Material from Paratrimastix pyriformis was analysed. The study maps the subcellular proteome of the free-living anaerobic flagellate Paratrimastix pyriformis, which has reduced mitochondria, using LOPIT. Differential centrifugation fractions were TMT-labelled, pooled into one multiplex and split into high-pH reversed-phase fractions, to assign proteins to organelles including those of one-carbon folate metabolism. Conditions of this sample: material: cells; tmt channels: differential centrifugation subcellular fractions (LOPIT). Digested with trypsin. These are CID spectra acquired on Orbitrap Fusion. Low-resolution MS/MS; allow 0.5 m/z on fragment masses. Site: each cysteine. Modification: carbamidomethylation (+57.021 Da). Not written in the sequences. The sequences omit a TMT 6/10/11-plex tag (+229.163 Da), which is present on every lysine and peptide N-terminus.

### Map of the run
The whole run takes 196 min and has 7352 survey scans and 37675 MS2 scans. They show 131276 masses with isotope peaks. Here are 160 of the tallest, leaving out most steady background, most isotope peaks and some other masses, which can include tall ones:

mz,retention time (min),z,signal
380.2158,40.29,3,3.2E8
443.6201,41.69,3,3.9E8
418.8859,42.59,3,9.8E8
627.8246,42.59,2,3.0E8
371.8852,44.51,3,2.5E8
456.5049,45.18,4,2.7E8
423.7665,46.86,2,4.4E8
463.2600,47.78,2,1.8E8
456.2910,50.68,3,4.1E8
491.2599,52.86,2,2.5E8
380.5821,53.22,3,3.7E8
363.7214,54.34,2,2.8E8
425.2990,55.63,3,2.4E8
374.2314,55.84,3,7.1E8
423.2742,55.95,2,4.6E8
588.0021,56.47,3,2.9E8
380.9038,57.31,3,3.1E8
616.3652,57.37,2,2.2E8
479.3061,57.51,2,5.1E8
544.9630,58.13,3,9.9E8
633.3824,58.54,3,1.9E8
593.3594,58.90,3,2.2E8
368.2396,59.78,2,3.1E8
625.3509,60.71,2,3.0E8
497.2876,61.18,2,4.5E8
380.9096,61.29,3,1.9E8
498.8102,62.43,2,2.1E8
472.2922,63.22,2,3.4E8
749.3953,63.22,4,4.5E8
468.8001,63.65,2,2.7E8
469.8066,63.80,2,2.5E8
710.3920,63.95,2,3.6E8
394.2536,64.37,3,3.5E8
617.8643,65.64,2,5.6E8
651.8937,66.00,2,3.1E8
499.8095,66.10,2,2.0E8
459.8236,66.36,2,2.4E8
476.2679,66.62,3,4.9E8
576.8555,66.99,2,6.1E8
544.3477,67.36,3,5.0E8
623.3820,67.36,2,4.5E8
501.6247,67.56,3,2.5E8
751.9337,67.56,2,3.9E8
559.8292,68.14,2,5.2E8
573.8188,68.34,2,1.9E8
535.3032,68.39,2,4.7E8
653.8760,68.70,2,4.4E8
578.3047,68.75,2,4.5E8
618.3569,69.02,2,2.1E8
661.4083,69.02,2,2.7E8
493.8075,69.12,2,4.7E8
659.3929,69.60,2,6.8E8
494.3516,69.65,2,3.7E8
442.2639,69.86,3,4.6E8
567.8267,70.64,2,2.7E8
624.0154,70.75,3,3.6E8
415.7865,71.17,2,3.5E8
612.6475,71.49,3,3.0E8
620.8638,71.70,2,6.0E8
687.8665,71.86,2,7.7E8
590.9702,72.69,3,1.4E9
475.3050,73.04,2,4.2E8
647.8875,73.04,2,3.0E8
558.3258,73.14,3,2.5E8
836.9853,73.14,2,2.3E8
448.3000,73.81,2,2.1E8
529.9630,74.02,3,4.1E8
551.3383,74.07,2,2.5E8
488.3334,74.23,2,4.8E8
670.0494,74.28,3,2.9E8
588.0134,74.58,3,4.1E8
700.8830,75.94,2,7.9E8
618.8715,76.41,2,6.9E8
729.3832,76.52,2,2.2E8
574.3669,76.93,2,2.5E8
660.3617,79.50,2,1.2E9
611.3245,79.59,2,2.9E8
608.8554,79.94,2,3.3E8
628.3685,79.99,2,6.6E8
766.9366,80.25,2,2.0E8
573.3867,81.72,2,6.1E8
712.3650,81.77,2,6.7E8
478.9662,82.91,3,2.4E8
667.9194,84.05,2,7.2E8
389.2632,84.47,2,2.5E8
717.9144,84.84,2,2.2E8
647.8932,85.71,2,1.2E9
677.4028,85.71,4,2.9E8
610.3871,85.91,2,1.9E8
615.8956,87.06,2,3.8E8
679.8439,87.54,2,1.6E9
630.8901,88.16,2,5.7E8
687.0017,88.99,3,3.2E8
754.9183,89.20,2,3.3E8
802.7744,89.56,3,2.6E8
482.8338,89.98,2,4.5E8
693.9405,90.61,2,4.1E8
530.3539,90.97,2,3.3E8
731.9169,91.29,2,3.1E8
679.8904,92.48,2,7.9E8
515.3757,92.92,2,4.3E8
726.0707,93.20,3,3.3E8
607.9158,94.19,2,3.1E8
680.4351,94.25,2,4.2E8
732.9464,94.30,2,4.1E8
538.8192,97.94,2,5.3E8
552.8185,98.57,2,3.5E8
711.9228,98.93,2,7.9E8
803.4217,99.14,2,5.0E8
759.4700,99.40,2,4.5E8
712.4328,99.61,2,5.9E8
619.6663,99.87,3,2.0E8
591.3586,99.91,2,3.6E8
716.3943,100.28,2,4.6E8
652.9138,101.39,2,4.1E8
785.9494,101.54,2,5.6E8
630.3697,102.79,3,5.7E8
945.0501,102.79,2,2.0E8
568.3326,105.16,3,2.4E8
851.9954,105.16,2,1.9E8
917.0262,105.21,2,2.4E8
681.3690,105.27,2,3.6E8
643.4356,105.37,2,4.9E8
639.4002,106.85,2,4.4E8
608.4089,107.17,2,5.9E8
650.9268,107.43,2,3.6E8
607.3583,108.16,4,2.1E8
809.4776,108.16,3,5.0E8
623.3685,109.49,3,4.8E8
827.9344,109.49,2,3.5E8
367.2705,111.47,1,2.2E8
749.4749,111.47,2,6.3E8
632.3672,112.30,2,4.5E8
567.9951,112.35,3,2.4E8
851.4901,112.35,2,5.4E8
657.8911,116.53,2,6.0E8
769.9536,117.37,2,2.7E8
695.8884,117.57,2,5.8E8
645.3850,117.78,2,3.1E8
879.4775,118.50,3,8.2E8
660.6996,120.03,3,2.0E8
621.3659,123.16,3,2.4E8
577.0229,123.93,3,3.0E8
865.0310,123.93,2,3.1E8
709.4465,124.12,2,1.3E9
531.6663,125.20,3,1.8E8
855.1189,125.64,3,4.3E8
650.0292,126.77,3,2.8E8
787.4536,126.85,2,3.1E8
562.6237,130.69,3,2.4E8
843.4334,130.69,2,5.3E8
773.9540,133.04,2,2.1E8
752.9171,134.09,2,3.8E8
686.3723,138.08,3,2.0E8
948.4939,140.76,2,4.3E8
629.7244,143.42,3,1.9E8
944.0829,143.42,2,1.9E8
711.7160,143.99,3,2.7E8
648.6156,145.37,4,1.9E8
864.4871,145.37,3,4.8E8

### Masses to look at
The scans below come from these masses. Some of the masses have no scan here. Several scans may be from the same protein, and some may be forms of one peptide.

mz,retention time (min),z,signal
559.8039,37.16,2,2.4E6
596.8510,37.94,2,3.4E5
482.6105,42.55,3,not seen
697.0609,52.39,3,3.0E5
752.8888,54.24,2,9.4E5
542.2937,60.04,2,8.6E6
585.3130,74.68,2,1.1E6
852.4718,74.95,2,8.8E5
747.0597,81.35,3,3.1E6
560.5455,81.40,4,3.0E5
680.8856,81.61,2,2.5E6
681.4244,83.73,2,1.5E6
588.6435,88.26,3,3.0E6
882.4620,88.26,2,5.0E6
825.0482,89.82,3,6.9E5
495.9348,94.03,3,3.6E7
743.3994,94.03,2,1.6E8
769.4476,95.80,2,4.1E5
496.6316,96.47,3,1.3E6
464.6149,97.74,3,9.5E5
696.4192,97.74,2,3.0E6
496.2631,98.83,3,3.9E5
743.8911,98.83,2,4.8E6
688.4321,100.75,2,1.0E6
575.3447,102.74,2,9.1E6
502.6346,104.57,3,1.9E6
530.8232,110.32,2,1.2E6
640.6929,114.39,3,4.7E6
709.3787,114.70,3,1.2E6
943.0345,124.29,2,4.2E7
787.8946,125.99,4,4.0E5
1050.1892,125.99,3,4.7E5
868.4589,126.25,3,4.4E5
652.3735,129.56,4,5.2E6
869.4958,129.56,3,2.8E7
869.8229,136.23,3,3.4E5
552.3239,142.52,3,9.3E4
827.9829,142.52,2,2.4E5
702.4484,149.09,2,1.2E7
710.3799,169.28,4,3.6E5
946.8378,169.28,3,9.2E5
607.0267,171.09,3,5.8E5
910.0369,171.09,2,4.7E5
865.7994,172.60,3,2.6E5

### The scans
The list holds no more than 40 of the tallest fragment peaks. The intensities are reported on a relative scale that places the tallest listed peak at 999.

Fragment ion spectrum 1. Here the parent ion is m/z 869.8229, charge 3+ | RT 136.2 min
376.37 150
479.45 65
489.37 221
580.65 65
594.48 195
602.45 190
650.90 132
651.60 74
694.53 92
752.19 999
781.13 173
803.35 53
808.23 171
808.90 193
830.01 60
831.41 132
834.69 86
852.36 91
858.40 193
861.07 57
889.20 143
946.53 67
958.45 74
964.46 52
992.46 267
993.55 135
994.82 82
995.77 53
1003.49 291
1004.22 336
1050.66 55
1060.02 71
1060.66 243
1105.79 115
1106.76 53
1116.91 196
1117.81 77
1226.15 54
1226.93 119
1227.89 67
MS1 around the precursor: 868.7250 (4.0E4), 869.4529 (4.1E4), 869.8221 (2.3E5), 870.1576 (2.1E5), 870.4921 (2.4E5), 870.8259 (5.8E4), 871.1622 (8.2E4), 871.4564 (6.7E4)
Best candidate: QKIETELSDICN(+0.98)DILK
Match confidence: uncertain
Runners-up: Q(+0.98)KIETELSDICNDILK (outside chance)
Protein: 14-3-3 protein epsilon (PAPYR_2795, A0ABQ8UP39)
Fragment annotation (first sequence): b(9)^2+ (752.19), b(13)^2+ (1003.49), y(6) (992.46), y(2) (489.37), b(15)^2+ or y(15)-H2O^2+ (1116.91), b(6)^2+ (594.48), b(10)^2+ (808.90), y(3) (602.45), y(1) (376.37), y(6) M+1 (993.55), b(7)^2+ (650.90), y(7) (1105.79), b(8)^2+ (694.53), b(14)^2+ (1060.02), b(4)^2+ (479.45), y(7) M+1 (1106.76)

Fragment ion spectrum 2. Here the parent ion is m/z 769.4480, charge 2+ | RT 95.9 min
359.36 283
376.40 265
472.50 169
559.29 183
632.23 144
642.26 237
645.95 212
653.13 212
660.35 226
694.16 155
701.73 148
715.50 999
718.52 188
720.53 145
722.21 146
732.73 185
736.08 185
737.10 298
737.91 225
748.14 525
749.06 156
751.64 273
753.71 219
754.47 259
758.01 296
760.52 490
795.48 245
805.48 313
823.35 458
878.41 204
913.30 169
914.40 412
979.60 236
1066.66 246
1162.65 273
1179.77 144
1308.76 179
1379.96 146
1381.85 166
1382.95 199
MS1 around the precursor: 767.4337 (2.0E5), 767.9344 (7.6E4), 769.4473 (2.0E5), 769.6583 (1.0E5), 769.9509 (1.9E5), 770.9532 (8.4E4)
Best candidate: ELSTYPLEK
Match confidence: secure
Protein: Polymerase nucleotidyl transferase domain-containing protein (PAPYR_5830, A0ABQ8UGQ6)
Fragment annotation: y(4) (715.50), p-H2O^2+ (760.52), b(5) (823.35), b(5)-H2O (805.48), b(1) or y(1)-NH3 (359.36), b(8) (1162.65), y(1) (376.40), y(7) (1066.66), a(5) (795.48), b(4)-H2O (642.26), y(6) (979.60), b(4) (660.35), y(5) (878.41), b(3) (559.29), b(2) (472.50), y(8) (1179.77)

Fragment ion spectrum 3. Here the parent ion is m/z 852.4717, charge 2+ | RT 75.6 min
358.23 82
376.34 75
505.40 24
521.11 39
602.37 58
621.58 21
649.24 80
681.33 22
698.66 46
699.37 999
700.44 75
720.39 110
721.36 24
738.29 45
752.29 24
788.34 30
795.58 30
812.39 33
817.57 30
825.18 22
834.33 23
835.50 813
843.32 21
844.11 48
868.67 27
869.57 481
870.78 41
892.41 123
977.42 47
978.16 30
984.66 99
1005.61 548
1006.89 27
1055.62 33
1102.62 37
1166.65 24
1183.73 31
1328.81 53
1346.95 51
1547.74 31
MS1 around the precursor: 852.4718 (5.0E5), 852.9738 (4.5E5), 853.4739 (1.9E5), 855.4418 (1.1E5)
Best candidate: QYQAN(+0.98)GIPPEK
Match confidence: secure
Protein: asparagine--tRNA ligase (PAPYR_7293, A0ABQ8UDE5)
Fragment annotation: y(4) (699.37), b(5) (835.50), b(7) (1005.61), y(6) (869.57), b(6) (892.41), b(4) (720.39), y(7) (984.66), b(1) (358.23), b(3) (649.24), y(1) (376.34), y(4) M+1 (700.44), y(3) (602.37), b(8) (1102.62), y(8) (1055.62), y(5) (812.39), y(9) (1183.73), b(5)-H2O (817.57), y(5)-NH3 (795.58), y(2) (505.40), y(9)-NH3 (1166.65), b(4) M+1 (721.36), y(4)-H2O (681.33), a(3) (621.58)

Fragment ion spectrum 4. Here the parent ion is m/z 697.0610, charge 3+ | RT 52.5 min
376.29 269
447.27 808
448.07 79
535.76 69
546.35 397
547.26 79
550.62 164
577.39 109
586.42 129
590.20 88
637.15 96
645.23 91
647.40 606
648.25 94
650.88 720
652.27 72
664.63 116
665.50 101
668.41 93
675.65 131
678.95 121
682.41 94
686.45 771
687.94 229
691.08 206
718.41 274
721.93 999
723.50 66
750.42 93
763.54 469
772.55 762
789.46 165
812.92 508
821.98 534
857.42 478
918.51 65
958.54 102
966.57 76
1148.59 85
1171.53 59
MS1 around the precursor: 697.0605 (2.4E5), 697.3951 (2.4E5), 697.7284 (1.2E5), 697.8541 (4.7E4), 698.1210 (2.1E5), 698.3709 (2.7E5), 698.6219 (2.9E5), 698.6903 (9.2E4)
Best candidate: RSTAPPSSSAEAATVAK
Match confidence: secure
Protein: Uncharacterized protein (PAPYR_9879, A0ABQ8UB17)
Fragment annotation: b(13)^2+ (721.93), y(2) (447.27), b(12)^2+ (686.45), b(14)^2+ (772.55), b(11)^2+ (650.88), y(4) (647.40), b(15)^2+ (821.98), b(15)-H2O^2+ (812.92), b(16)^2+ (857.42), b(14)-H2O^2+ (763.54), y(3) (546.35), y(5) (718.41), y(1) (376.29), p-H2O^3+ (691.08), y(6) (789.46), b(9)^2+ (550.62), b(10)^2+ (586.42), b(10)-H2O^2+ (577.39), y(4) M+1 (648.25), b(4) (645.23), y(3) M+1 (547.26), y(2) M+1 (448.07), y(7) (918.51), b(10) (1171.53)

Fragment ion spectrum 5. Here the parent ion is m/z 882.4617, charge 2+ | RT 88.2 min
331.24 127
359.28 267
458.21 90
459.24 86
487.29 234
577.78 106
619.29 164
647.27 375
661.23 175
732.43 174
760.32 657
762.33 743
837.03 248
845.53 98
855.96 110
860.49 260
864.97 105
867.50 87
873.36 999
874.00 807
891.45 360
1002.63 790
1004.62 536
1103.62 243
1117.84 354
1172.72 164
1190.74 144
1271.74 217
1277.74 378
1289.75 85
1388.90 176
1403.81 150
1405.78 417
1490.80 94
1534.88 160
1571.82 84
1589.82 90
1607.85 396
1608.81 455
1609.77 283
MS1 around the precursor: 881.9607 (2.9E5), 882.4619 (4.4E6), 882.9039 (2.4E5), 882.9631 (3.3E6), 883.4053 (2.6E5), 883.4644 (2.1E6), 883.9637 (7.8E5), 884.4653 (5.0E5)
Best candidate: EQCLIETSVNSVR
Match confidence: secure
Protein: Actin-related protein 2/3 complex subunit 4 (PAPYR_2149, A0ABQ8UVG5)
Fragment annotation: b(6) (1002.63), y(7) (762.33), b(4) (760.32), y(9) (1004.62), y(12) (1405.78), y(11) (1277.74), b(3) (647.27), y(8) (891.45), y(10) (1117.84), b(1) (359.28), b(7) (1103.62), b(2) (487.29), b(9)-H2O (1271.74), y(6) (661.23), a(4) (732.43), b(8)-H2O (1172.72), a(3) (619.29), b(10) (1403.81), b(8) (1190.74), a(1) or y(6)^2+ (331.24), a(5) (845.53), b(11) (1490.80), y(4)-NH3 (458.21), b(12) (1589.82), b(9) (1289.75), b(12)-H2O (1571.82)

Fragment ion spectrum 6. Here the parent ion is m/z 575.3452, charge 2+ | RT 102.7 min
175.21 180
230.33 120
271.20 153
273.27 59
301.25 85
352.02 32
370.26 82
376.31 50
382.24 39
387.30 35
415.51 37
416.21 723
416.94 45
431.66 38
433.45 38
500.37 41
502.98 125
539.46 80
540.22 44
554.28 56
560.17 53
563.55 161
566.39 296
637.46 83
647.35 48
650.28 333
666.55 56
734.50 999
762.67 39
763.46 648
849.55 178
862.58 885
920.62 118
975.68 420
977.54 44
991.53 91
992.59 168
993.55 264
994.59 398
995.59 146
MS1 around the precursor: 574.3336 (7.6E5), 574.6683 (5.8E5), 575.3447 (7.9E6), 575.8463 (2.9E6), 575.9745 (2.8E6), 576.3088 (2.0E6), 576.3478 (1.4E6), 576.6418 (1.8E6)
Best candidate: ADSFIVLR
Match confidence: secure
Protein: Actin-related protein 2/3 complex subunit 4 (PAPYR_2149, A0ABQ8UVG5)
Fragment annotation: y(6) (734.50), b(6) (862.58), b(2) (416.21), b(5) (763.46), b(7) (975.68), b(4) (650.28), p-H2O^2+ (566.39), y(1) (175.21), y(7) (849.55), y(2)-NH3 (271.20), b(1) (301.25), y(3)-NH3 (370.26), a(1) (273.27), y(5) (647.35), y(4) (500.37), y(3) (387.30)

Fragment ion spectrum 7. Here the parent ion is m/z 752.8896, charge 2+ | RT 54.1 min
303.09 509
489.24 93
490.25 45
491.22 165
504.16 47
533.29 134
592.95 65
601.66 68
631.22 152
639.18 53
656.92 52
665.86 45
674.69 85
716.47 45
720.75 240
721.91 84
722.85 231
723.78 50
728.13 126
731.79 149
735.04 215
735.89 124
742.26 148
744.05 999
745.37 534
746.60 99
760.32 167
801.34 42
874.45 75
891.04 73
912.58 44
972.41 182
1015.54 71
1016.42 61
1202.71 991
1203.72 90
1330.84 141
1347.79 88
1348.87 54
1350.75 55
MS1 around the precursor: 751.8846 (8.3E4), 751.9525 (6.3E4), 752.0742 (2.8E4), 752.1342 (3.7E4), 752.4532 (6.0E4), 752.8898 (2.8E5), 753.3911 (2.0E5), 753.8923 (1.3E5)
Best candidate: FRPDEVNDGAR
Match confidence: secure
Protein: UPF0505 protein C16orf62 (PAPYR_9680, A0ABQ8UAL4)
Fragment annotation: p-H2O^2+ (744.05), b(8) (1202.71), b(4) (745.37), y(3) (303.09), y(9) (972.41), y(7) (760.32), y(6) (631.22), y(7)-H2O (742.26), b(2) (533.29), b(8) M+1 (1203.72), b(5) (874.45), b(10)^2+ (665.86)

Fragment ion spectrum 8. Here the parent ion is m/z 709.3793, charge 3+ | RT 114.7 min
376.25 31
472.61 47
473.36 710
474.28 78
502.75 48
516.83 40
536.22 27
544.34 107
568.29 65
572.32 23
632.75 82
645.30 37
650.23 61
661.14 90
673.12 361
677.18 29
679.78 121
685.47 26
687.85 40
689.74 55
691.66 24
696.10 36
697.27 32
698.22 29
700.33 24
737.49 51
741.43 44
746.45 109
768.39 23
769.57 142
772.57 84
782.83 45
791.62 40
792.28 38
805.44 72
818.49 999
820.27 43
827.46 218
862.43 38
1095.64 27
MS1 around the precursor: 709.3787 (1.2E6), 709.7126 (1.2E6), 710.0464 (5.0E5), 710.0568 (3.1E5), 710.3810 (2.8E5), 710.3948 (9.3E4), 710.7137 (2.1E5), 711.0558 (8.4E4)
Best candidate: DVGATVSYLEGCTAPK
Match confidence: secure
Protein: Iron-sulfur cluster assembly scaffold protein SufB (PAPYR_903, A0ABQ8UT31)
Fragment annotation: b(14)-H2O^2+ (818.49), y(2) (473.36), b(14)^2+ (827.46), y(3) (544.34), b(11)^2+ (661.14), b(6) (772.57), b(10)^2+ (632.75), y(2) M+1 (474.28), y(5) (805.44), b(9)^2+ (568.29), b(8)-H2O^2+ (502.75), b(13)-H2O^2+ (782.83), b(12)^2+ (741.43), y(6) (862.43), y(1) (376.25), b(4) (572.32)

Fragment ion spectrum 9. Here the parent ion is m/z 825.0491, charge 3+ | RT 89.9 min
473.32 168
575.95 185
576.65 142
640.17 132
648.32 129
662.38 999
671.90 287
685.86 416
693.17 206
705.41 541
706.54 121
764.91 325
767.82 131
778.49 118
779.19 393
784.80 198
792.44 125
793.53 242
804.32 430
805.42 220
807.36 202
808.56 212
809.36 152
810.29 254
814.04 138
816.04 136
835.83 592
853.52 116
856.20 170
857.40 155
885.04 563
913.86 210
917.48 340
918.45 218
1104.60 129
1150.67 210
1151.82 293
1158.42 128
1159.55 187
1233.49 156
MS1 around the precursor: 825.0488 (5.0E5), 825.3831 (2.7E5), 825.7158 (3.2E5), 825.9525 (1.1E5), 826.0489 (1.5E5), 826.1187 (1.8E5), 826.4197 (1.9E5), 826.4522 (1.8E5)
Best candidate: GYMCDGCCHWLVGSNAK
Match confidence: secure
Protein: Phytoene desaturase (PAPYR_2440, A0ABQ8UQD9)
Fragment annotation: b(11)^2+ (835.83), b(12)^2+ (885.04), y(5) (705.41), y(6) (804.32), b(9)^2+ (685.86), b(10)^2+ (779.19), y(7) (917.48), y(6) M+1 (805.42), y(7) M+1 (918.45), b(13)^2+ (913.86), b(5) (856.20), b(8) (1233.49), y(4) (648.32), y(5) M+1 (706.54)

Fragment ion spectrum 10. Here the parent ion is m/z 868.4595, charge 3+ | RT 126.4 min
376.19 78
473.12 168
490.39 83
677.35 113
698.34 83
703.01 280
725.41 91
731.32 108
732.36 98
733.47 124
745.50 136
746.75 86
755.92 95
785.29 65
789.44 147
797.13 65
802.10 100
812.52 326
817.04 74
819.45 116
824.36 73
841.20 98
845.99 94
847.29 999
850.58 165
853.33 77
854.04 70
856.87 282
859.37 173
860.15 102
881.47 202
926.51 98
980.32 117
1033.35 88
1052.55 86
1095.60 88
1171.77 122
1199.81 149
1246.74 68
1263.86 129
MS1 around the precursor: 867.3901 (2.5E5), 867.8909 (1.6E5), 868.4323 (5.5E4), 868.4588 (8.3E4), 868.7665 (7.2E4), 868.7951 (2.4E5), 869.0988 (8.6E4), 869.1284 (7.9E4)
Best candidate: not identified

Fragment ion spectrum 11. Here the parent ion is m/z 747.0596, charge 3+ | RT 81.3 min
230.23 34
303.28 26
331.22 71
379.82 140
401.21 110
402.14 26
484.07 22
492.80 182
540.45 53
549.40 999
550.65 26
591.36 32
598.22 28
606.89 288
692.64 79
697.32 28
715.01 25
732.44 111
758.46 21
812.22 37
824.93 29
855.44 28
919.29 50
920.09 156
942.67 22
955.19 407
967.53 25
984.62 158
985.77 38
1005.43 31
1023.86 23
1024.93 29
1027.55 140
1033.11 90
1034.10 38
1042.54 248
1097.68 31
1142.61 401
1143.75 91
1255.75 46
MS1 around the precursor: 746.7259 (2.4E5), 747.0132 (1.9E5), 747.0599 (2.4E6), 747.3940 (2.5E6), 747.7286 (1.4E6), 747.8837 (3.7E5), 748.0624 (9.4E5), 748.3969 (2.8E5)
Best candidate: TPYTYGDDIPEKPER
Match confidence: secure
Protein: asparagine--tRNA ligase (PAPYR_7293, A0ABQ8UDE5)
Fragment annotation: y(7)^2+ (549.40), y(14)^2+ (955.19), b(8) (1142.61), y(8)^2+ (606.89), y(6)^2+ (492.80), y(6) (984.62), b(12)^2+ (920.09), b(7) (1027.55), y(4)^2+ (379.82), b(11)-H2O^2+ (732.44), y(3) (401.21), b(8) M+1 (1143.75), b(14)^2+ (1033.11), b(1) (331.22), y(7)-H2O^2+ (540.45), b(9) (1255.75), y(6) M+1 (985.77), b(3) (591.36), y(7) (1097.68), y(12)^2+ (824.93), b(5) (855.44), y(3) M+1 (402.14), a(1) (303.28), y(6)-NH3 (967.53), y(4) (758.46)

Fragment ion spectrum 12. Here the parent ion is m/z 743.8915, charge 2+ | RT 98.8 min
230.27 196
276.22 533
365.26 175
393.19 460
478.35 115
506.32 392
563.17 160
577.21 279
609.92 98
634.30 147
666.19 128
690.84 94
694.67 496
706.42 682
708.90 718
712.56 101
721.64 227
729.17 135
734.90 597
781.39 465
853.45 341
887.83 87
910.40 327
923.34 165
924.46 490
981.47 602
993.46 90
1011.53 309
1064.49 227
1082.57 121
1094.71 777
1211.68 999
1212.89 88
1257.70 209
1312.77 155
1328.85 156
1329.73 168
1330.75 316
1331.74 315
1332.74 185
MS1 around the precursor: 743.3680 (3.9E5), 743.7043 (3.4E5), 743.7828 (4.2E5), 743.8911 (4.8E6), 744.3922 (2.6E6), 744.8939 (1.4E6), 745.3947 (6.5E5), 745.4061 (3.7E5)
Best candidate: YLAEFASAQ(+0.98)TR
Match confidence: secure
Protein: 14-3-3 protein epsilon (PAPYR_2795, A0ABQ8UP39)
Fragment annotation: b(9) (1211.68), y(10) (1094.71), b(4) (706.42), y(9) (981.47), p-H2O^2+ (734.90), y(2) (276.22), b(6) (924.46), y(7) (781.39), b(1) (393.19), b(2) (506.32), b(5) (853.45), y(8) (910.40), b(7) (1011.53), b(8)-H2O (1064.49), a(1) (365.26), y(5) (563.17), b(10) (1312.77), y(6) (634.30), b(8) (1082.57), a(2) (478.35), b(7)-H2O (993.46)

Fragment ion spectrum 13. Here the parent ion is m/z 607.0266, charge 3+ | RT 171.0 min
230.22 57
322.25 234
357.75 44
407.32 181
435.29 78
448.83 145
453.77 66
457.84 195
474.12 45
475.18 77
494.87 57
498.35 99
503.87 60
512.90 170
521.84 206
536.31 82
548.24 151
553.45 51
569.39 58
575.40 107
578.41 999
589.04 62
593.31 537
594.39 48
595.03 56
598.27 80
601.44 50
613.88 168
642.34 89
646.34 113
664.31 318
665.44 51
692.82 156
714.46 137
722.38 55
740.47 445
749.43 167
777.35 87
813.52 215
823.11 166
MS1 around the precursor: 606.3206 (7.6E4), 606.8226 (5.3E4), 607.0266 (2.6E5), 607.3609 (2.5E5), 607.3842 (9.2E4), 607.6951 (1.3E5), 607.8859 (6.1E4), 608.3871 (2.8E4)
Best candidate: GSLGGLVTQLAGTLFR
Match confidence: secure
Protein: Get3/AsnA (PAPYR_7990, A0ABQ8UBM9)
Fragment annotation: b(10)^2+ (578.41), y(5) (593.31), b(14)-H2O^2+ (740.47), y(6) (664.31), y(2) (322.25), b(7) (813.52), b(9)^2+ (521.84), b(8)^2+ (457.84), b(7)^2+ (407.32), b(9)-H2O^2+ (512.90), b(11)^2+ (613.88), b(14)^2+ (749.43), b(15)^2+ (823.11), b(13)^2+ (692.82), b(8)-H2O^2+ (448.83), b(6) (714.46), y(6)-H2O (646.34), y(5)-H2O (575.40), b(12)^2+ (642.34), y(7) (777.35), y(4) (536.31), y(3) (435.29), y(9)^2+ (503.87), b(10)-H2O^2+ (569.39), y(9)-H2O^2+ (494.87), y(10)^2+ (553.45), y(6) M+1 (665.44), y(5) M+1 (594.39)

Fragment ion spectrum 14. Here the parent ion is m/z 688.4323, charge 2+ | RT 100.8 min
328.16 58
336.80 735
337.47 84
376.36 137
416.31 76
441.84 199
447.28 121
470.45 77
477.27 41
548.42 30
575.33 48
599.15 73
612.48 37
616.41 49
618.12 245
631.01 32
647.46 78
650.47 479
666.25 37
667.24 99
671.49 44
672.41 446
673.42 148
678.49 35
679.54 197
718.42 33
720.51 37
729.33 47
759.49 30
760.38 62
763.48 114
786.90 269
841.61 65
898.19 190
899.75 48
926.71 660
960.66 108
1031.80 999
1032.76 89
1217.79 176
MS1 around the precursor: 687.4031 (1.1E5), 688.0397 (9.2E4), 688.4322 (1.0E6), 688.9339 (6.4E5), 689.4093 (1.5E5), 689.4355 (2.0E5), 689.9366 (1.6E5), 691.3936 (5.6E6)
Best candidate: DTVAGLITK
Match confidence: secure
Protein: Uncharacterized protein (PAPYR_9879, A0ABQ8UB17)
Fragment annotation: y(8) (1031.80), p-H2O^2+ (679.54), y(1) (376.36), y(8) M+1 (1032.76), y(6)^2+ (416.31), b(4) (616.41), b(7) (899.75), y(2) (477.27)

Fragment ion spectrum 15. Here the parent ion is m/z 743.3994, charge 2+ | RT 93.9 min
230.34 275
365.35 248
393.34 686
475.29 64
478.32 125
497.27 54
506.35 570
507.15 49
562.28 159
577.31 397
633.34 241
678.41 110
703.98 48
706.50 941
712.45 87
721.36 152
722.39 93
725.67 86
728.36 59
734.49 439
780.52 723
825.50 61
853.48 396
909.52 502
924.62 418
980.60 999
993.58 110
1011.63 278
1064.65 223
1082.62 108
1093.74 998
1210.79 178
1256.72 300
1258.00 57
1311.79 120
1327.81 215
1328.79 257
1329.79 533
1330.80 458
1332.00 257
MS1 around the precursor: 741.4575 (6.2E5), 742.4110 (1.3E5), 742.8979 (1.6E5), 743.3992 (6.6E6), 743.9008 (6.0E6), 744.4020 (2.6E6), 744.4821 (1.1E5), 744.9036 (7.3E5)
Relative to scan 12, this peptide measures about 0.98 Da lighter. The peaks in common include scan 12's b(1), b(2), b(4), b(5), b(6), b(7) and b(8).
Best candidate: YLAEFASAQTR
Match confidence: secure
Protein: 14-3-3 protein epsilon (PAPYR_2795, A0ABQ8UP39)
Fragment annotation: y(9) (980.60), y(10) (1093.74), b(4) (706.50), y(7) (780.52), b(1) (393.34), b(2) (506.35), y(8) (909.52), p-H2O^2+ (734.49), b(6) (924.62), b(3) (577.31), b(5) (853.48), b(7) (1011.63), a(1) (365.35), y(6) (633.34), b(8)-H2O (1064.65), b(9) (1210.79), y(5) (562.28), a(2) (478.32), b(10) (1311.79), b(7)-H2O (993.58), a(4) (678.41), b(8) (1082.62), y(4) (475.29), a(5) (825.50), b(2) M+1 (507.15)

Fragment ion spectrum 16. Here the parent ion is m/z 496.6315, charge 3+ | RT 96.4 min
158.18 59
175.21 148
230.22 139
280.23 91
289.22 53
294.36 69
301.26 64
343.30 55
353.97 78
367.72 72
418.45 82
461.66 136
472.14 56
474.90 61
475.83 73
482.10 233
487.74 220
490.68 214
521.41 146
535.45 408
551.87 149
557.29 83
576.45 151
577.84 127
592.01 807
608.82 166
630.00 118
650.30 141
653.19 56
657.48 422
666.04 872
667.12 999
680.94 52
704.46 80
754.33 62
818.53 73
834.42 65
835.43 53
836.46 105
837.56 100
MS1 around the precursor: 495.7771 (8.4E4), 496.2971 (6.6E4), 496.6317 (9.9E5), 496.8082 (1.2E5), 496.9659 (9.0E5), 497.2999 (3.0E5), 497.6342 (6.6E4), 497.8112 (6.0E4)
Best candidate: KFTSFLMR
Match confidence: secure
Protein: Actin-related protein 2/3 complex subunit 4 (PAPYR_2149, A0ABQ8UVG5)
Fragment annotation: b(6)^2+ (592.01), b(7)^2+ (657.48), b(5)^2+ (535.45), p-H2O^3+ (490.68), y(1) (175.21), b(4)^2+ (461.66), b(3)^2+ (418.45), b(3)-NH3 (818.53), b(2)^2+ (367.72), b(1)^2+ (294.36), y(6) (754.33), y(1)-NH3 (158.18), y(5) (653.19), y(2)-NH3 (289.22)

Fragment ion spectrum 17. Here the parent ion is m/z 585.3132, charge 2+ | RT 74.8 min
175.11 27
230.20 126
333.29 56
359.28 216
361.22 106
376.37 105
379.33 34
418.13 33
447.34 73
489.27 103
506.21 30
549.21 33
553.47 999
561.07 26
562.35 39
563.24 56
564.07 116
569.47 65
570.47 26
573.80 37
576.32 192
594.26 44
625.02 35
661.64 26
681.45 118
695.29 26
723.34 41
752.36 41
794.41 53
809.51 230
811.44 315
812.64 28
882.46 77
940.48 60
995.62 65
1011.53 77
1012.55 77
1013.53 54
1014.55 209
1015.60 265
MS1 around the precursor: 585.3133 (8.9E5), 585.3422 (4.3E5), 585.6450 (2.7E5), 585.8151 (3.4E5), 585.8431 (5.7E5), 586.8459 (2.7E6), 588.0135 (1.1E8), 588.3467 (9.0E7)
Best candidate: MTYADAIR
Match confidence: probable
Protein: asparagine--tRNA ligase (PAPYR_7293, A0ABQ8UDE5)
Fragment annotation: b(5) (811.44), y(7) (809.51), y(3) (359.28), p-H2O^2+ (576.32), b(1) (361.22), b(6) (882.46), b(7) (995.62), a(1) (333.29), b(5)-NH3 (794.41), y(1) (175.11)

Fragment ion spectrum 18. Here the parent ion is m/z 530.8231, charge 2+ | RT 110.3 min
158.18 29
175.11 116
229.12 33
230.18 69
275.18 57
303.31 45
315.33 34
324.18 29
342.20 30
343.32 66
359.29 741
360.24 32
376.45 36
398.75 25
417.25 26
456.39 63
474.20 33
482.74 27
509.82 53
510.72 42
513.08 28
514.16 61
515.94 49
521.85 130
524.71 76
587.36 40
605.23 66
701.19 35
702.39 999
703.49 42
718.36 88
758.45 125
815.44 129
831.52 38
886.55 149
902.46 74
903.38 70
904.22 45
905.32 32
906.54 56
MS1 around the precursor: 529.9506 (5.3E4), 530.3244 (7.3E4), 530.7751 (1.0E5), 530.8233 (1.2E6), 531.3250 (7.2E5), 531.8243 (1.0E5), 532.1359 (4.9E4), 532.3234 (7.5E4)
Best candidate: LLMDLAR
Match confidence: secure
Protein: Get3/AsnA (PAPYR_7990, A0ABQ8UBM9)
Fragment annotation: b(4) (702.39), y(3) (359.29), b(6) (886.55), p-H2O^2+ (521.85), b(5) (815.44), y(1) (175.11), y(6) (718.36), y(5) (605.23), b(1) (343.32), b(2) (456.39), y(5)^2+ (303.31), b(4) M+1 (703.49), a(1) (315.33), y(4) (474.20), y(3) M+1 (360.24), y(3)-NH3 (342.20), y(1)-NH3 (158.18)

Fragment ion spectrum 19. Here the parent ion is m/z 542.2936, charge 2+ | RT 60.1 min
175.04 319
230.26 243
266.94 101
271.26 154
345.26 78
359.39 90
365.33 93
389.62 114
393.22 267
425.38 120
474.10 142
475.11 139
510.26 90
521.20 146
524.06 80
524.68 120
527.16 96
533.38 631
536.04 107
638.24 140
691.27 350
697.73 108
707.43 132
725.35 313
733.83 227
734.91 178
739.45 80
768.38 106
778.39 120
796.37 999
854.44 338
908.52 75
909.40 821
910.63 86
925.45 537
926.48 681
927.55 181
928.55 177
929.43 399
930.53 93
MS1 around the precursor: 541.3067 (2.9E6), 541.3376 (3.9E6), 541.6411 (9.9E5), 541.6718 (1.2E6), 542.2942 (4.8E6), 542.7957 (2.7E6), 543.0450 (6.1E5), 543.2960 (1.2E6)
Best candidate: YMNSALR
Match confidence: secure
Protein: Phytoene desaturase (PAPYR_2440, A0ABQ8UQD9)
Fragment annotation: b(5) (796.37), b(6) (909.40), p-H2O^2+ (533.38), y(6) (691.27), y(1) (175.04), b(4) (725.35), b(1) (393.22), b(3) (638.24), b(5)-H2O (778.39), a(5) (768.38), a(1) (365.33), b(2) (524.06)

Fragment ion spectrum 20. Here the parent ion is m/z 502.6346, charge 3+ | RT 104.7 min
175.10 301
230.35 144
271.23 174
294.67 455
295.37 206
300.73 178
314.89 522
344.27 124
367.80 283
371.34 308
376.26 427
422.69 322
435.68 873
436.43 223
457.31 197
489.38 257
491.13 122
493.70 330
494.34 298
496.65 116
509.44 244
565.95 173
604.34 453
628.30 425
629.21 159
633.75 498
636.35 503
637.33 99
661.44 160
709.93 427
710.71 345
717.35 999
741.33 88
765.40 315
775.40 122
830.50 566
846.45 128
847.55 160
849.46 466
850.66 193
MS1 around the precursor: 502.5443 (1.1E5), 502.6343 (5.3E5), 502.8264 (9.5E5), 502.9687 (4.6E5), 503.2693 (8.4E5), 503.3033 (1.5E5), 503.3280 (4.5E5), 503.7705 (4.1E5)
Best candidate: NFHLEFLK
Match confidence: secure
Protein: Actin-related protein 2/3 complex subunit 4 (PAPYR_2149, A0ABQ8UVG5)
Fragment annotation: b(5)^2+ (435.68), b(3)^2+ (314.89), y(3) (636.35), y(1) (376.26), b(3) (628.30), y(4) (765.40), b(4)^2+ (371.34), y(2) (489.38), b(6)^2+ (509.44), b(7)^2+ (565.95), b(3) M+1 (629.21), b(1) (344.27), b(2) (491.13), p-H2O^3+ (496.65), y(3) M+1 (637.33), b(4) (741.33)

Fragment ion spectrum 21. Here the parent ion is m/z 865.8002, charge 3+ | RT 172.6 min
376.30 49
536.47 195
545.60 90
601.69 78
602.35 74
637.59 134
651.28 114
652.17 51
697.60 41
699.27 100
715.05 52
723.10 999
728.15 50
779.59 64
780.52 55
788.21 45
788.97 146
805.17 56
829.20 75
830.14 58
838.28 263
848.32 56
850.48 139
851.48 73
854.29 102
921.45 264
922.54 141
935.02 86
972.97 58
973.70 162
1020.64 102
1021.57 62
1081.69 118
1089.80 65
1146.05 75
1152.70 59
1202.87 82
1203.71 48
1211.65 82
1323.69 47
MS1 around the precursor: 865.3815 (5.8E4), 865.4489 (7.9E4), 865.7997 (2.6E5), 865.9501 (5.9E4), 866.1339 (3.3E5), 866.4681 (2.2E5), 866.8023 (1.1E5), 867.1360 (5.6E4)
Best candidate: LFLGAADTALANGMVAQADTFLR
Match confidence: probable
Protein: UPF0505 protein C16orf62 (PAPYR_9680, A0ABQ8UAL4)
Fragment annotation: b(13)^2+ (723.10), y(8) (921.45), b(15)^2+ (838.28), y(4) (536.47), y(8) M+1 (922.54), y(7) (850.48), b(11)^2+ (637.59), y(5) (651.28), y(9) (1020.64), b(9)^2+ (545.60), b(10) (1202.87), b(15)-H2O^2+ (829.20), y(7) M+1 (851.48), b(9) (1089.80), b(14)-H2O^2+ (779.59), b(18)^2+ (972.97), y(5) M+1 (652.17), b(10) M+1 (1203.71), y(13)^2+ (697.60)

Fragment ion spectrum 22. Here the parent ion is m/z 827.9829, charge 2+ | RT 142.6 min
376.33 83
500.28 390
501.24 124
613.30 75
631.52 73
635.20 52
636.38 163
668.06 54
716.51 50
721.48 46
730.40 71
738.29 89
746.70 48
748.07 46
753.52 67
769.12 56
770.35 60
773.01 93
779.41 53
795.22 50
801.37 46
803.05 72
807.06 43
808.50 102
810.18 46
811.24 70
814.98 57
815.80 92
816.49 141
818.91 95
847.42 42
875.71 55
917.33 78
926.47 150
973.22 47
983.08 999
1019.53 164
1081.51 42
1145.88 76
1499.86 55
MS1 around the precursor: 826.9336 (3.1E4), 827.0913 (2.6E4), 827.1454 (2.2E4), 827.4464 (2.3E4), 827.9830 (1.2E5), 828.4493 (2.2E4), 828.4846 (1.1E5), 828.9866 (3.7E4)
Best candidate: GGFGSIVGDFLK
Match confidence: probable
Protein: Uncharacterized protein (PAPYR_6155, A0ABQ8UJ01)
Fragment annotation: b(9) (1019.53), y(3) (636.38), y(5) (808.50), p-H2O^2+ (818.91), y(1) (376.33), b(6)-H2O (730.40), b(5) (635.20), b(7) (847.42)

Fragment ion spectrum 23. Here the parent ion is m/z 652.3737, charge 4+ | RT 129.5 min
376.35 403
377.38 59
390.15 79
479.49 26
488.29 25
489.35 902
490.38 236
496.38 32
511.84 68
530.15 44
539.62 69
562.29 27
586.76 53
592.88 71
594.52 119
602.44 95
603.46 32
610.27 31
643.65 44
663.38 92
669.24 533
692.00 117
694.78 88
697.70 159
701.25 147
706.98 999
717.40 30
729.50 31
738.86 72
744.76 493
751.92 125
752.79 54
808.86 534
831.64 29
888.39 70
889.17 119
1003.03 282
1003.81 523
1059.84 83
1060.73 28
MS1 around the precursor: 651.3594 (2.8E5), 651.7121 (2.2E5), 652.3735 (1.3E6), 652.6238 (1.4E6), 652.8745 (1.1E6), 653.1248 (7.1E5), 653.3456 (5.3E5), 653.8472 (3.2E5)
Best candidate: QKIETELSDICNDILK
Match confidence: secure
Protein: 14-3-3 protein epsilon (PAPYR_2795, A0ABQ8UP39)
Fragment annotation: y(2) (489.35), b(10)^2+ (808.86), y(1) (376.35), b(13)^2+ (1003.03), y(2) M+1 (490.38), b(9)^2+ (751.92), b(6)^2+ (594.52), y(3) (602.44), b(8)^2+ (694.78), b(14)^2+ (1059.84), b(11)^2+ (888.39), y(1) M+1 (377.38), y(6)^2+ (496.38), y(3) M+1 (603.46), y(8)^2+ (610.27), y(4) (717.40), y(5) (831.64), b(4)^2+ (479.49)

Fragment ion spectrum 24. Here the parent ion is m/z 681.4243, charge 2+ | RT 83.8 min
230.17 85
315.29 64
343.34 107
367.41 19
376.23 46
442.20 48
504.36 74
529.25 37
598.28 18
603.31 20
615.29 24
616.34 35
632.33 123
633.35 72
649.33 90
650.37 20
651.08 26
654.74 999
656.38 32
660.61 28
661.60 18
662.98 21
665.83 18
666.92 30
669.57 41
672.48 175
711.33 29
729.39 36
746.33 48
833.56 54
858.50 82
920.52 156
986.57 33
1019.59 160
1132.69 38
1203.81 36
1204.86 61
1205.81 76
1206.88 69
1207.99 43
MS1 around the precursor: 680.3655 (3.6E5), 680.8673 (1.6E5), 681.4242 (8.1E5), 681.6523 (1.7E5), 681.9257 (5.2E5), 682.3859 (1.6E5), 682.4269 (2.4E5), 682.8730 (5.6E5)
Best candidate: IVSSIEQK
Match confidence: secure
Protein: 14-3-3 protein epsilon (PAPYR_2795, A0ABQ8UP39)
Fragment annotation: p-H2O^2+ (672.48), y(7) (1019.59), y(6) (920.52), b(1) (343.34), b(6) (858.50), y(2) (504.36), a(1) (315.29), y(5) (833.56), y(4) (746.33), b(2) (442.20), y(1) (376.23), b(3) (529.25), b(7) (986.57), b(5)-H2O (711.33), y(3)-H2O (615.29), b(4)-H2O (598.28)

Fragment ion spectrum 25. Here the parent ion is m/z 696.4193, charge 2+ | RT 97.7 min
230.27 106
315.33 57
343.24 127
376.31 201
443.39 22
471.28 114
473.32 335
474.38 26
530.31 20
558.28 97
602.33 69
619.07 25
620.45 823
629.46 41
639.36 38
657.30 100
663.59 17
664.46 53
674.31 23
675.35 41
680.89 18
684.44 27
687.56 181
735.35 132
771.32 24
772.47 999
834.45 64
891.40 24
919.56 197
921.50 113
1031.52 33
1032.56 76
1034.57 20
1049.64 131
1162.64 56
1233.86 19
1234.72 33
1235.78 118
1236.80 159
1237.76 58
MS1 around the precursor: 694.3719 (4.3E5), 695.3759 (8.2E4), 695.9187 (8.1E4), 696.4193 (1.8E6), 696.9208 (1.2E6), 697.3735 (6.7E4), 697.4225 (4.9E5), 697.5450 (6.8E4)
Best candidate: IQSVDFPK
Match confidence: secure
Protein: asparagine--tRNA ligase (PAPYR_7293, A0ABQ8UDE5)
Fragment annotation: b(5) (772.47), y(3) (620.45), y(2) (473.32), y(1) (376.31), b(6) (919.56), p-H2O^2+ (687.56), y(4) (735.35), y(7) (1049.64), b(1) (343.24), b(2) (471.28), y(6) (921.50), b(4) (657.30), b(3) (558.28), y(7)-NH3 (1032.56), y(3)-H2O (602.33), y(5) (834.45), a(1) (315.33), a(4) (629.46), b(4)-H2O (639.36), y(7)-H2O (1031.52), y(2) M+1 (474.38), a(2) (443.39), a(3) (530.31)

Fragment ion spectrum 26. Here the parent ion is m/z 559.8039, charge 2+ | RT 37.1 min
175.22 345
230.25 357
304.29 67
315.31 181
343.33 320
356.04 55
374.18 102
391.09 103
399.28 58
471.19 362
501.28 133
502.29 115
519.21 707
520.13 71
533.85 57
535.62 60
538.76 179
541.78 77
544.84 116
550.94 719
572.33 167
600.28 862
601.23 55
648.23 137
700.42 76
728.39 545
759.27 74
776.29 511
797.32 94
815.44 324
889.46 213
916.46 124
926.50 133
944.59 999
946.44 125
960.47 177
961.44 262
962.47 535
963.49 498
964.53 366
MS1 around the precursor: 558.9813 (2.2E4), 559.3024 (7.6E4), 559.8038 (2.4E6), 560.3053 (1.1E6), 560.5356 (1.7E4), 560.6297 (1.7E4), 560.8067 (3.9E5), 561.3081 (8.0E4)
Best candidate: LQEQSER
Match confidence: secure
Protein: 14-3-3 protein epsilon (PAPYR_2795, A0ABQ8UP39)
Fragment annotation: b(6) (944.59), b(3) (600.28), p-H2O^2+ (550.94), y(4) (519.21), b(4) (728.39), y(6) (776.29), b(2) (471.19), y(1) (175.22), b(5) (815.44), b(1) (343.33), a(1) (315.31), a(3) (572.33), y(5) (648.23), y(4)-H2O (501.28), b(6)-H2O (926.50), a(6) (916.46), y(3) (391.09), y(3)-NH3 (374.18), b(5)-H2O (797.32), a(4) (700.42), y(6)-NH3 (759.27), y(4) M+1 (520.13), y(2) (304.29), b(3) M+1 (601.23)

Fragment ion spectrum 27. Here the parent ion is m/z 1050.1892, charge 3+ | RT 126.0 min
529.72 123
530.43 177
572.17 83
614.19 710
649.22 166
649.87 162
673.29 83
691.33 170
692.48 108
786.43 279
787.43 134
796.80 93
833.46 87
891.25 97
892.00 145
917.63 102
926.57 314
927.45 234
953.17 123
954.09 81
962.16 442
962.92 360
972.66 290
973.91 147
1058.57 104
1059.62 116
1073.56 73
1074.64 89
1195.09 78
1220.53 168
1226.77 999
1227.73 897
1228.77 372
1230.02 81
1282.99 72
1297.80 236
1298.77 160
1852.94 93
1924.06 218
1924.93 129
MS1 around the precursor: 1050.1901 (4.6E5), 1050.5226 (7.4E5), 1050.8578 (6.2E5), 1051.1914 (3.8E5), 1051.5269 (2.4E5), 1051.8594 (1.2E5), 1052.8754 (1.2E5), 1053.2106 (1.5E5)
Best candidate: DNLTLWTSDMTTDGAAPAPQAAGEEK
Match confidence: probable
Protein: 14-3-3 protein epsilon (PAPYR_2795, A0ABQ8UP39)
Fragment annotation: y(10) (1226.77), y(10) M+1 (1227.73), y(10)^2+ (614.19), b(16)^2+ (962.16), b(15)^2+ (926.57), b(6) (972.66), b(5) (786.43), y(11) (1297.80), y(4) (691.33), y(11) M+1 (1298.77), b(5) M+1 (787.43), b(16)-H2O^2+ (953.17), y(8) (1058.57), b(15)-H2O^2+ (917.63), b(14)^2+ (891.25), y(6) (833.46), b(22)^2+ or y(22)-H2O^2+ (1230.02), b(7) (1073.56)

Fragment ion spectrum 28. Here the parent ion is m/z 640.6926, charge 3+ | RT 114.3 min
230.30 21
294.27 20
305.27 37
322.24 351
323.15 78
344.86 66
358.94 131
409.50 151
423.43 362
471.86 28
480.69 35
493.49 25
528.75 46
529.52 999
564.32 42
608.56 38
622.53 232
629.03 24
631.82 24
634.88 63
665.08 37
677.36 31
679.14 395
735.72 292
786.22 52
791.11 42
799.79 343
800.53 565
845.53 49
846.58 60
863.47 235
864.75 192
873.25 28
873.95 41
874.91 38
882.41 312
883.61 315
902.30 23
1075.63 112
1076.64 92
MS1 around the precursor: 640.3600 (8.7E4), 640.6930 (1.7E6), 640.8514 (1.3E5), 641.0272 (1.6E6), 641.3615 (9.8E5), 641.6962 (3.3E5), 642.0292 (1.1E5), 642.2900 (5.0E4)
Best candidate: KEEPDWLLEFR
Match confidence: secure
Protein: Iron-sulfur cluster assembly scaffold protein SufB (PAPYR_903, A0ABQ8UT31)
Fragment annotation: b(5)^2+ (529.52), b(7)^2+ (679.14), b(3)^2+ (423.43), y(2) (322.24), b(9)^2+ (799.79), b(8)^2+ (735.72), y(6) (863.47), b(6)^2+ (622.53), b(10)-H2O^2+ (864.75), b(2)^2+ (358.94), y(8) (1075.63), y(8) M+1 (1076.64), b(3) (845.53), b(9)-H2O^2+ (791.11), y(4) (564.32), b(10)^2+ (873.95), y(5) (677.36), b(4)^2+ (471.86), b(1)^2+ (294.27)

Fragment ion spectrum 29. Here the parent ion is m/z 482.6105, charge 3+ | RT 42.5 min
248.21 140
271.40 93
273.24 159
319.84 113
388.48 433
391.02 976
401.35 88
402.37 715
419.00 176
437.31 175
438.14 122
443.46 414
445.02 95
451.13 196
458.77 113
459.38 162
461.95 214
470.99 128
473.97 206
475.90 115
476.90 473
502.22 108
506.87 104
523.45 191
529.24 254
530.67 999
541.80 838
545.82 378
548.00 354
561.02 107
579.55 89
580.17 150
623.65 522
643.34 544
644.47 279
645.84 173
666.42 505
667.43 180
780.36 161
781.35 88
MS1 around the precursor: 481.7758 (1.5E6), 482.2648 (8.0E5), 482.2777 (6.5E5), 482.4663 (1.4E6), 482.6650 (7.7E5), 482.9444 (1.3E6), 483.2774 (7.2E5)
Best candidate: GNQHHLELIR
Match confidence: secure
Protein: 14-3-3 protein epsilon (PAPYR_2795, A0ABQ8UP39)
Fragment annotation: y(6)^2+ (391.02), b(5)^2+ (402.37), y(5) (643.34), b(4) (666.42), p-H2O^3+ (476.90), y(5) M+1 (644.47), b(3) (529.24), y(8)^2+ or b(7)^2+ (523.45), b(4) M+1 (667.43), y(7)^2+ (459.38), y(6) (780.36), y(9)^2+ or b(8)^2+ (580.17), b(6)^2+ (458.77), y(6) M+1 (781.35), y(3) or b(2) (401.35)

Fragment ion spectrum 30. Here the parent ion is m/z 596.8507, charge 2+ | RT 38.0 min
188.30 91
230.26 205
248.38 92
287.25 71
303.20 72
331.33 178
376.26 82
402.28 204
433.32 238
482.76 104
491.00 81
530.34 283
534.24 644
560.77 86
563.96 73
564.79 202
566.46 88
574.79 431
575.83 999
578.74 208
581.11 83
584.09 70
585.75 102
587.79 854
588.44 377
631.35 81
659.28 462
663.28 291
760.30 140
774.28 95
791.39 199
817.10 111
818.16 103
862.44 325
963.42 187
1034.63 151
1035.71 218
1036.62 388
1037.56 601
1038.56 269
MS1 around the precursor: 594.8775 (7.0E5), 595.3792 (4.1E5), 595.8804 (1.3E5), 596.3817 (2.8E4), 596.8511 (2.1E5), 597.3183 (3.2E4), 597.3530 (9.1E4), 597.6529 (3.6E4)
Best candidate: TAQETGK
Match confidence: secure
Protein: asparagine--tRNA ligase (PAPYR_7293, A0ABQ8UDE5)
Fragment annotation: p-H2O^2+ (587.79), y(3) (534.24), b(4) (659.28), y(6) (862.44), y(4) (663.28), b(3) (530.34), y(2) (433.32), b(2) (402.28), y(5) (791.39), b(1) (331.33), b(5) (760.30), y(5)-NH3 (774.28), y(1) (376.26), a(4) (631.35), a(1) (303.20)

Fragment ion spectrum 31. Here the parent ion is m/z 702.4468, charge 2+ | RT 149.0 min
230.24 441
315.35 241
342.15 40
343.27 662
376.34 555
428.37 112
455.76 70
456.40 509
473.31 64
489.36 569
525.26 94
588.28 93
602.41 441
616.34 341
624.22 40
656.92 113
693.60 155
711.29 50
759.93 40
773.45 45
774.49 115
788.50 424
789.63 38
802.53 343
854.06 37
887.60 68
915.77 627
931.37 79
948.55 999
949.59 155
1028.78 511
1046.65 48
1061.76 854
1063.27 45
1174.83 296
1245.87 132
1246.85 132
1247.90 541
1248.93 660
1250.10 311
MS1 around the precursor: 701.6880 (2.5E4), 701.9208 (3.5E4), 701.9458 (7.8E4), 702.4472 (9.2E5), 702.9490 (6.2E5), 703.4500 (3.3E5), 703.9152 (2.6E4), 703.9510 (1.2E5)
Best candidate: LICWLLK
Match confidence: secure
Protein: asparagine--tRNA ligase (PAPYR_7293, A0ABQ8UDE5)
Fragment annotation: y(5) (948.55), y(6) (1061.76), b(1) (343.27), b(5) (915.77), y(2) (489.36), y(1) (376.34), b(6) (1028.78), b(2) (456.40), y(3) (602.41), y(4) (788.50), b(4) (802.53), b(3) (616.34), a(1) (315.35), y(5) M+1 (949.59), p-H2O^2+ (693.60), a(4) (774.49), a(2) (428.37), a(3) (588.28), y(5)-NH3 (931.37), a(5) (887.60), y(4) M+1 (789.63)

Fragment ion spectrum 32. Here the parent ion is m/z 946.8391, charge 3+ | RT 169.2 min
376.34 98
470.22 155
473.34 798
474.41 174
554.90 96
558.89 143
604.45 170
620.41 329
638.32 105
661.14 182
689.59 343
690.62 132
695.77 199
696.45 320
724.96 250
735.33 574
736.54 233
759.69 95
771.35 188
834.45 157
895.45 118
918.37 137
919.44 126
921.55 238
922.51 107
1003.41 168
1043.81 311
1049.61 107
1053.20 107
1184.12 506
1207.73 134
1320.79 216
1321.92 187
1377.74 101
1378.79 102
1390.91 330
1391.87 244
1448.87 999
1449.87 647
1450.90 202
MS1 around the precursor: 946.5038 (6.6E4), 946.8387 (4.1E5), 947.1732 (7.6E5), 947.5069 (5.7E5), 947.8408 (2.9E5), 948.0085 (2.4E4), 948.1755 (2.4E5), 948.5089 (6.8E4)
Relative to scan 25, the neutral mass is about 1446.67 Da heavier. Recurring here: that scan's y(1), y(2), y(3), y(4), y(5), y(6) and y(7).
Best candidate: DGTGFLQCVLGAPMIQSVDFPK
Match confidence: secure
Protein: asparagine--tRNA ligase (PAPYR_7293, A0ABQ8UDE5)
Fragment annotation: b(12) (1448.87), y(2) (473.34), b(12) M+1 (1449.87), y(4) (735.33), b(11)^2+ (689.59), y(10) (1390.91), y(3) (620.41), b(18)-H2O^2+ (1043.81), b(12)^2+ (724.96), y(10) M+1 (1391.87), y(6) (921.55), b(10) (1320.79), b(10) M+1 (1321.92), b(10)^2+ (661.14), y(2) M+1 (474.41), b(9)^2+ (604.45), b(17)^2+ (1003.41), y(5) (834.45), b(9) (1207.73), b(15)^2+ (895.45), y(7) (1049.61), y(6) M+1 (922.51), b(11) M+1 (1378.79), b(11) (1377.74), y(1) (376.34), b(8)^2+ (554.90)

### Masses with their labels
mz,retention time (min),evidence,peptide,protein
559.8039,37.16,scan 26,LQEQSER,14-3-3 protein epsilon (A0ABQ8UP39)
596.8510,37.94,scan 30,TAQETGK,asparagine--tRNA ligase (A0ABQ8UDE5)
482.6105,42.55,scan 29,GNQHHLELIR,14-3-3 protein epsilon (A0ABQ8UP39)
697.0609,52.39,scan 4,RSTAPPSSSAEAATVAK,Uncharacterized protein (A0ABQ8UB17)
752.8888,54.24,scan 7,FRPDEVNDGAR,UPF0505 protein C16orf62 (A0ABQ8UAL4)
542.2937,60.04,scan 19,YMNSALR,Phytoene desaturase (A0ABQ8UQD9)
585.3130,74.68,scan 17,MTYADAIR,asparagine--tRNA ligase (A0ABQ8UDE5)
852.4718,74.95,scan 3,QYQAN(+0.98)GIPPEK,asparagine--tRNA ligase (A0ABQ8UDE5)
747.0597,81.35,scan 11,TPYTYGDDIPEKPER,asparagine--tRNA ligase (A0ABQ8UDE5)
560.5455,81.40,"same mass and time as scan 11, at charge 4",TPYTYGDDIPEKPER,asparagine--tRNA ligase (A0ABQ8UDE5)
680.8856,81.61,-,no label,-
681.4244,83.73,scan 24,IVSSIEQK,14-3-3 protein epsilon (A0ABQ8UP39)
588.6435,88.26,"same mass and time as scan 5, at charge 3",EQCLIETSVNSVR,Actin-related protein 2/3 complex subunit 4 (A0ABQ8UVG5)
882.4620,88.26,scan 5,EQCLIETSVNSVR,Actin-related protein 2/3 complex subunit 4 (A0ABQ8UVG5)
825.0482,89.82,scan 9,GYMCDGCCHWLVGSNAK,Phytoene desaturase (A0ABQ8UQD9)
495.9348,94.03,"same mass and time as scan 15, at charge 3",YLAEFASAQTR,14-3-3 protein epsilon (A0ABQ8UP39)
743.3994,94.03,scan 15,YLAEFASAQTR,14-3-3 protein epsilon (A0ABQ8UP39)
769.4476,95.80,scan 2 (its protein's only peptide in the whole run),ELSTYPLEK,Polymerase nucleotidyl transferase domain-containing protein (A0ABQ8UGQ6) (rests on one peptide)
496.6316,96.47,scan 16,KFTSFLMR,Actin-related protein 2/3 complex subunit 4 (A0ABQ8UVG5)
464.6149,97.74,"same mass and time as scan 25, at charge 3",IQSVDFPK,asparagine--tRNA ligase (A0ABQ8UDE5)
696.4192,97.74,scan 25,IQSVDFPK,asparagine--tRNA ligase (A0ABQ8UDE5)
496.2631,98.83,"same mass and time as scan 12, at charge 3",YLAEFASAQ(+0.98)TR,14-3-3 protein epsilon (A0ABQ8UP39)
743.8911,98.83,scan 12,YLAEFASAQ(+0.98)TR,14-3-3 protein epsilon (A0ABQ8UP39)
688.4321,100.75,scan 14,DTVAGLITK,Uncharacterized protein (A0ABQ8UB17)
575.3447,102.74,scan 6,ADSFIVLR,Actin-related protein 2/3 complex subunit 4 (A0ABQ8UVG5)
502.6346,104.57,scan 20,NFHLEFLK,Actin-related protein 2/3 complex subunit 4 (A0ABQ8UVG5)
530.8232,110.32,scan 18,LLMDLAR,Get3/AsnA (A0ABQ8UBM9)
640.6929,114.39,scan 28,KEEPDWLLEFR,Iron-sulfur cluster assembly scaffold protein SufB (A0ABQ8UT31)
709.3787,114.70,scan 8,DVGATVSYLEGCTAPK,Iron-sulfur cluster assembly scaffold protein SufB (A0ABQ8UT31)
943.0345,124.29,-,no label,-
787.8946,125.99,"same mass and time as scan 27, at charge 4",DNLTLWTSDMTTDGAAPAPQAAGEEK,14-3-3 protein epsilon (A0ABQ8UP39)
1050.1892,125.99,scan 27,DNLTLWTSDMTTDGAAPAPQAAGEEK,14-3-3 protein epsilon (A0ABQ8UP39)
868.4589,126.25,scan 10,no label,-
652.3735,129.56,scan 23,QKIETELSDICNDILK,14-3-3 protein epsilon (A0ABQ8UP39)
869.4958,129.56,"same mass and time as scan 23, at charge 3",QKIETELSDICNDILK,14-3-3 protein epsilon (A0ABQ8UP39)
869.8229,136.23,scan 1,QKIETELSDICN(+0.98)DILK (site uncertain),14-3-3 protein epsilon (A0ABQ8UP39)
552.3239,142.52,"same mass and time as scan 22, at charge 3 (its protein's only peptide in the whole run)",GGFGSIVGDFLK,Uncharacterized protein (A0ABQ8UJ01) (rests on one peptide)
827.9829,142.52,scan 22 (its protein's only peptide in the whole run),GGFGSIVGDFLK,Uncharacterized protein (A0ABQ8UJ01) (rests on one peptide)
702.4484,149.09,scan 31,LICWLLK,asparagine--tRNA ligase (A0ABQ8UDE5)
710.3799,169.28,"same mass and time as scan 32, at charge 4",DGTGFLQCVLGAPMIQSVDFPK,asparagine--tRNA ligase (A0ABQ8UDE5)
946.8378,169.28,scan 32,DGTGFLQCVLGAPMIQSVDFPK,asparagine--tRNA ligase (A0ABQ8UDE5)
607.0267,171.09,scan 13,GSLGGLVTQLAGTLFR,Get3/AsnA (A0ABQ8UBM9)
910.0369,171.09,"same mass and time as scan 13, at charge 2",GSLGGLVTQLAGTLFR,Get3/AsnA (A0ABQ8UBM9)
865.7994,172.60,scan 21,LFLGAADTALANGMVAQADTFLR,UPF0505 protein C16orf62 (A0ABQ8UAL4)

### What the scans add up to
- Scans 1, 12, 15, 23, 24, 26, 27 and 29: 6 peptides of 14-3-3 protein epsilon (PAPYR_2795, A0ABQ8UP39). These scans cover residues 15-21, 64-71, 76-85, 89-104, 133-143 and 228-253 of its 266 residues.
- Scans 3, 11, 17, 25, 30, 31 and 32: 7 peptides of asparagine--tRNA ligase (PAPYR_7293, A0ABQ8UDE5). These scans cover residues 51-57, 146-167, 381-388, 403-417, 480-490 and 515-521 of its 540 residues.
- Scans 4 and 14: 2 peptides of Uncharacterized protein (PAPYR_9879, A0ABQ8UB17). These scans cover residues 626-642 and 739-747 of its 867 residues.
- Scans 5, 6, 16 and 20: 4 peptides of Actin-related protein 2/3 complex subunit 4 (PAPYR_2149, A0ABQ8UVG5). These scans cover residues 555-567, 585-592, 594-601 and 616-623 of its 666 residues.
- Scans 7 and 21: 2 peptides of UPF0505 protein C16orf62 (PAPYR_9680, A0ABQ8UAL4). These scans cover residues 211-221 and 808-830 of its 1117 residues.
- Scans 8 and 28: 2 peptides of Iron-sulfur cluster assembly scaffold protein SufB (PAPYR_903, A0ABQ8UT31). These scans cover residues 77-87 and 262-277 of its 515 residues.
- Scans 9 and 19: 2 peptides of Phytoene desaturase (PAPYR_2440, A0ABQ8UQD9). These scans cover residues 60-76 and 307-313 of its 611 residues.
- Scans 13 and 18: 2 peptides of Get3/AsnA (PAPYR_7990, A0ABQ8UBM9). These scans cover residues 171-186 and 243-249 of its 553 residues.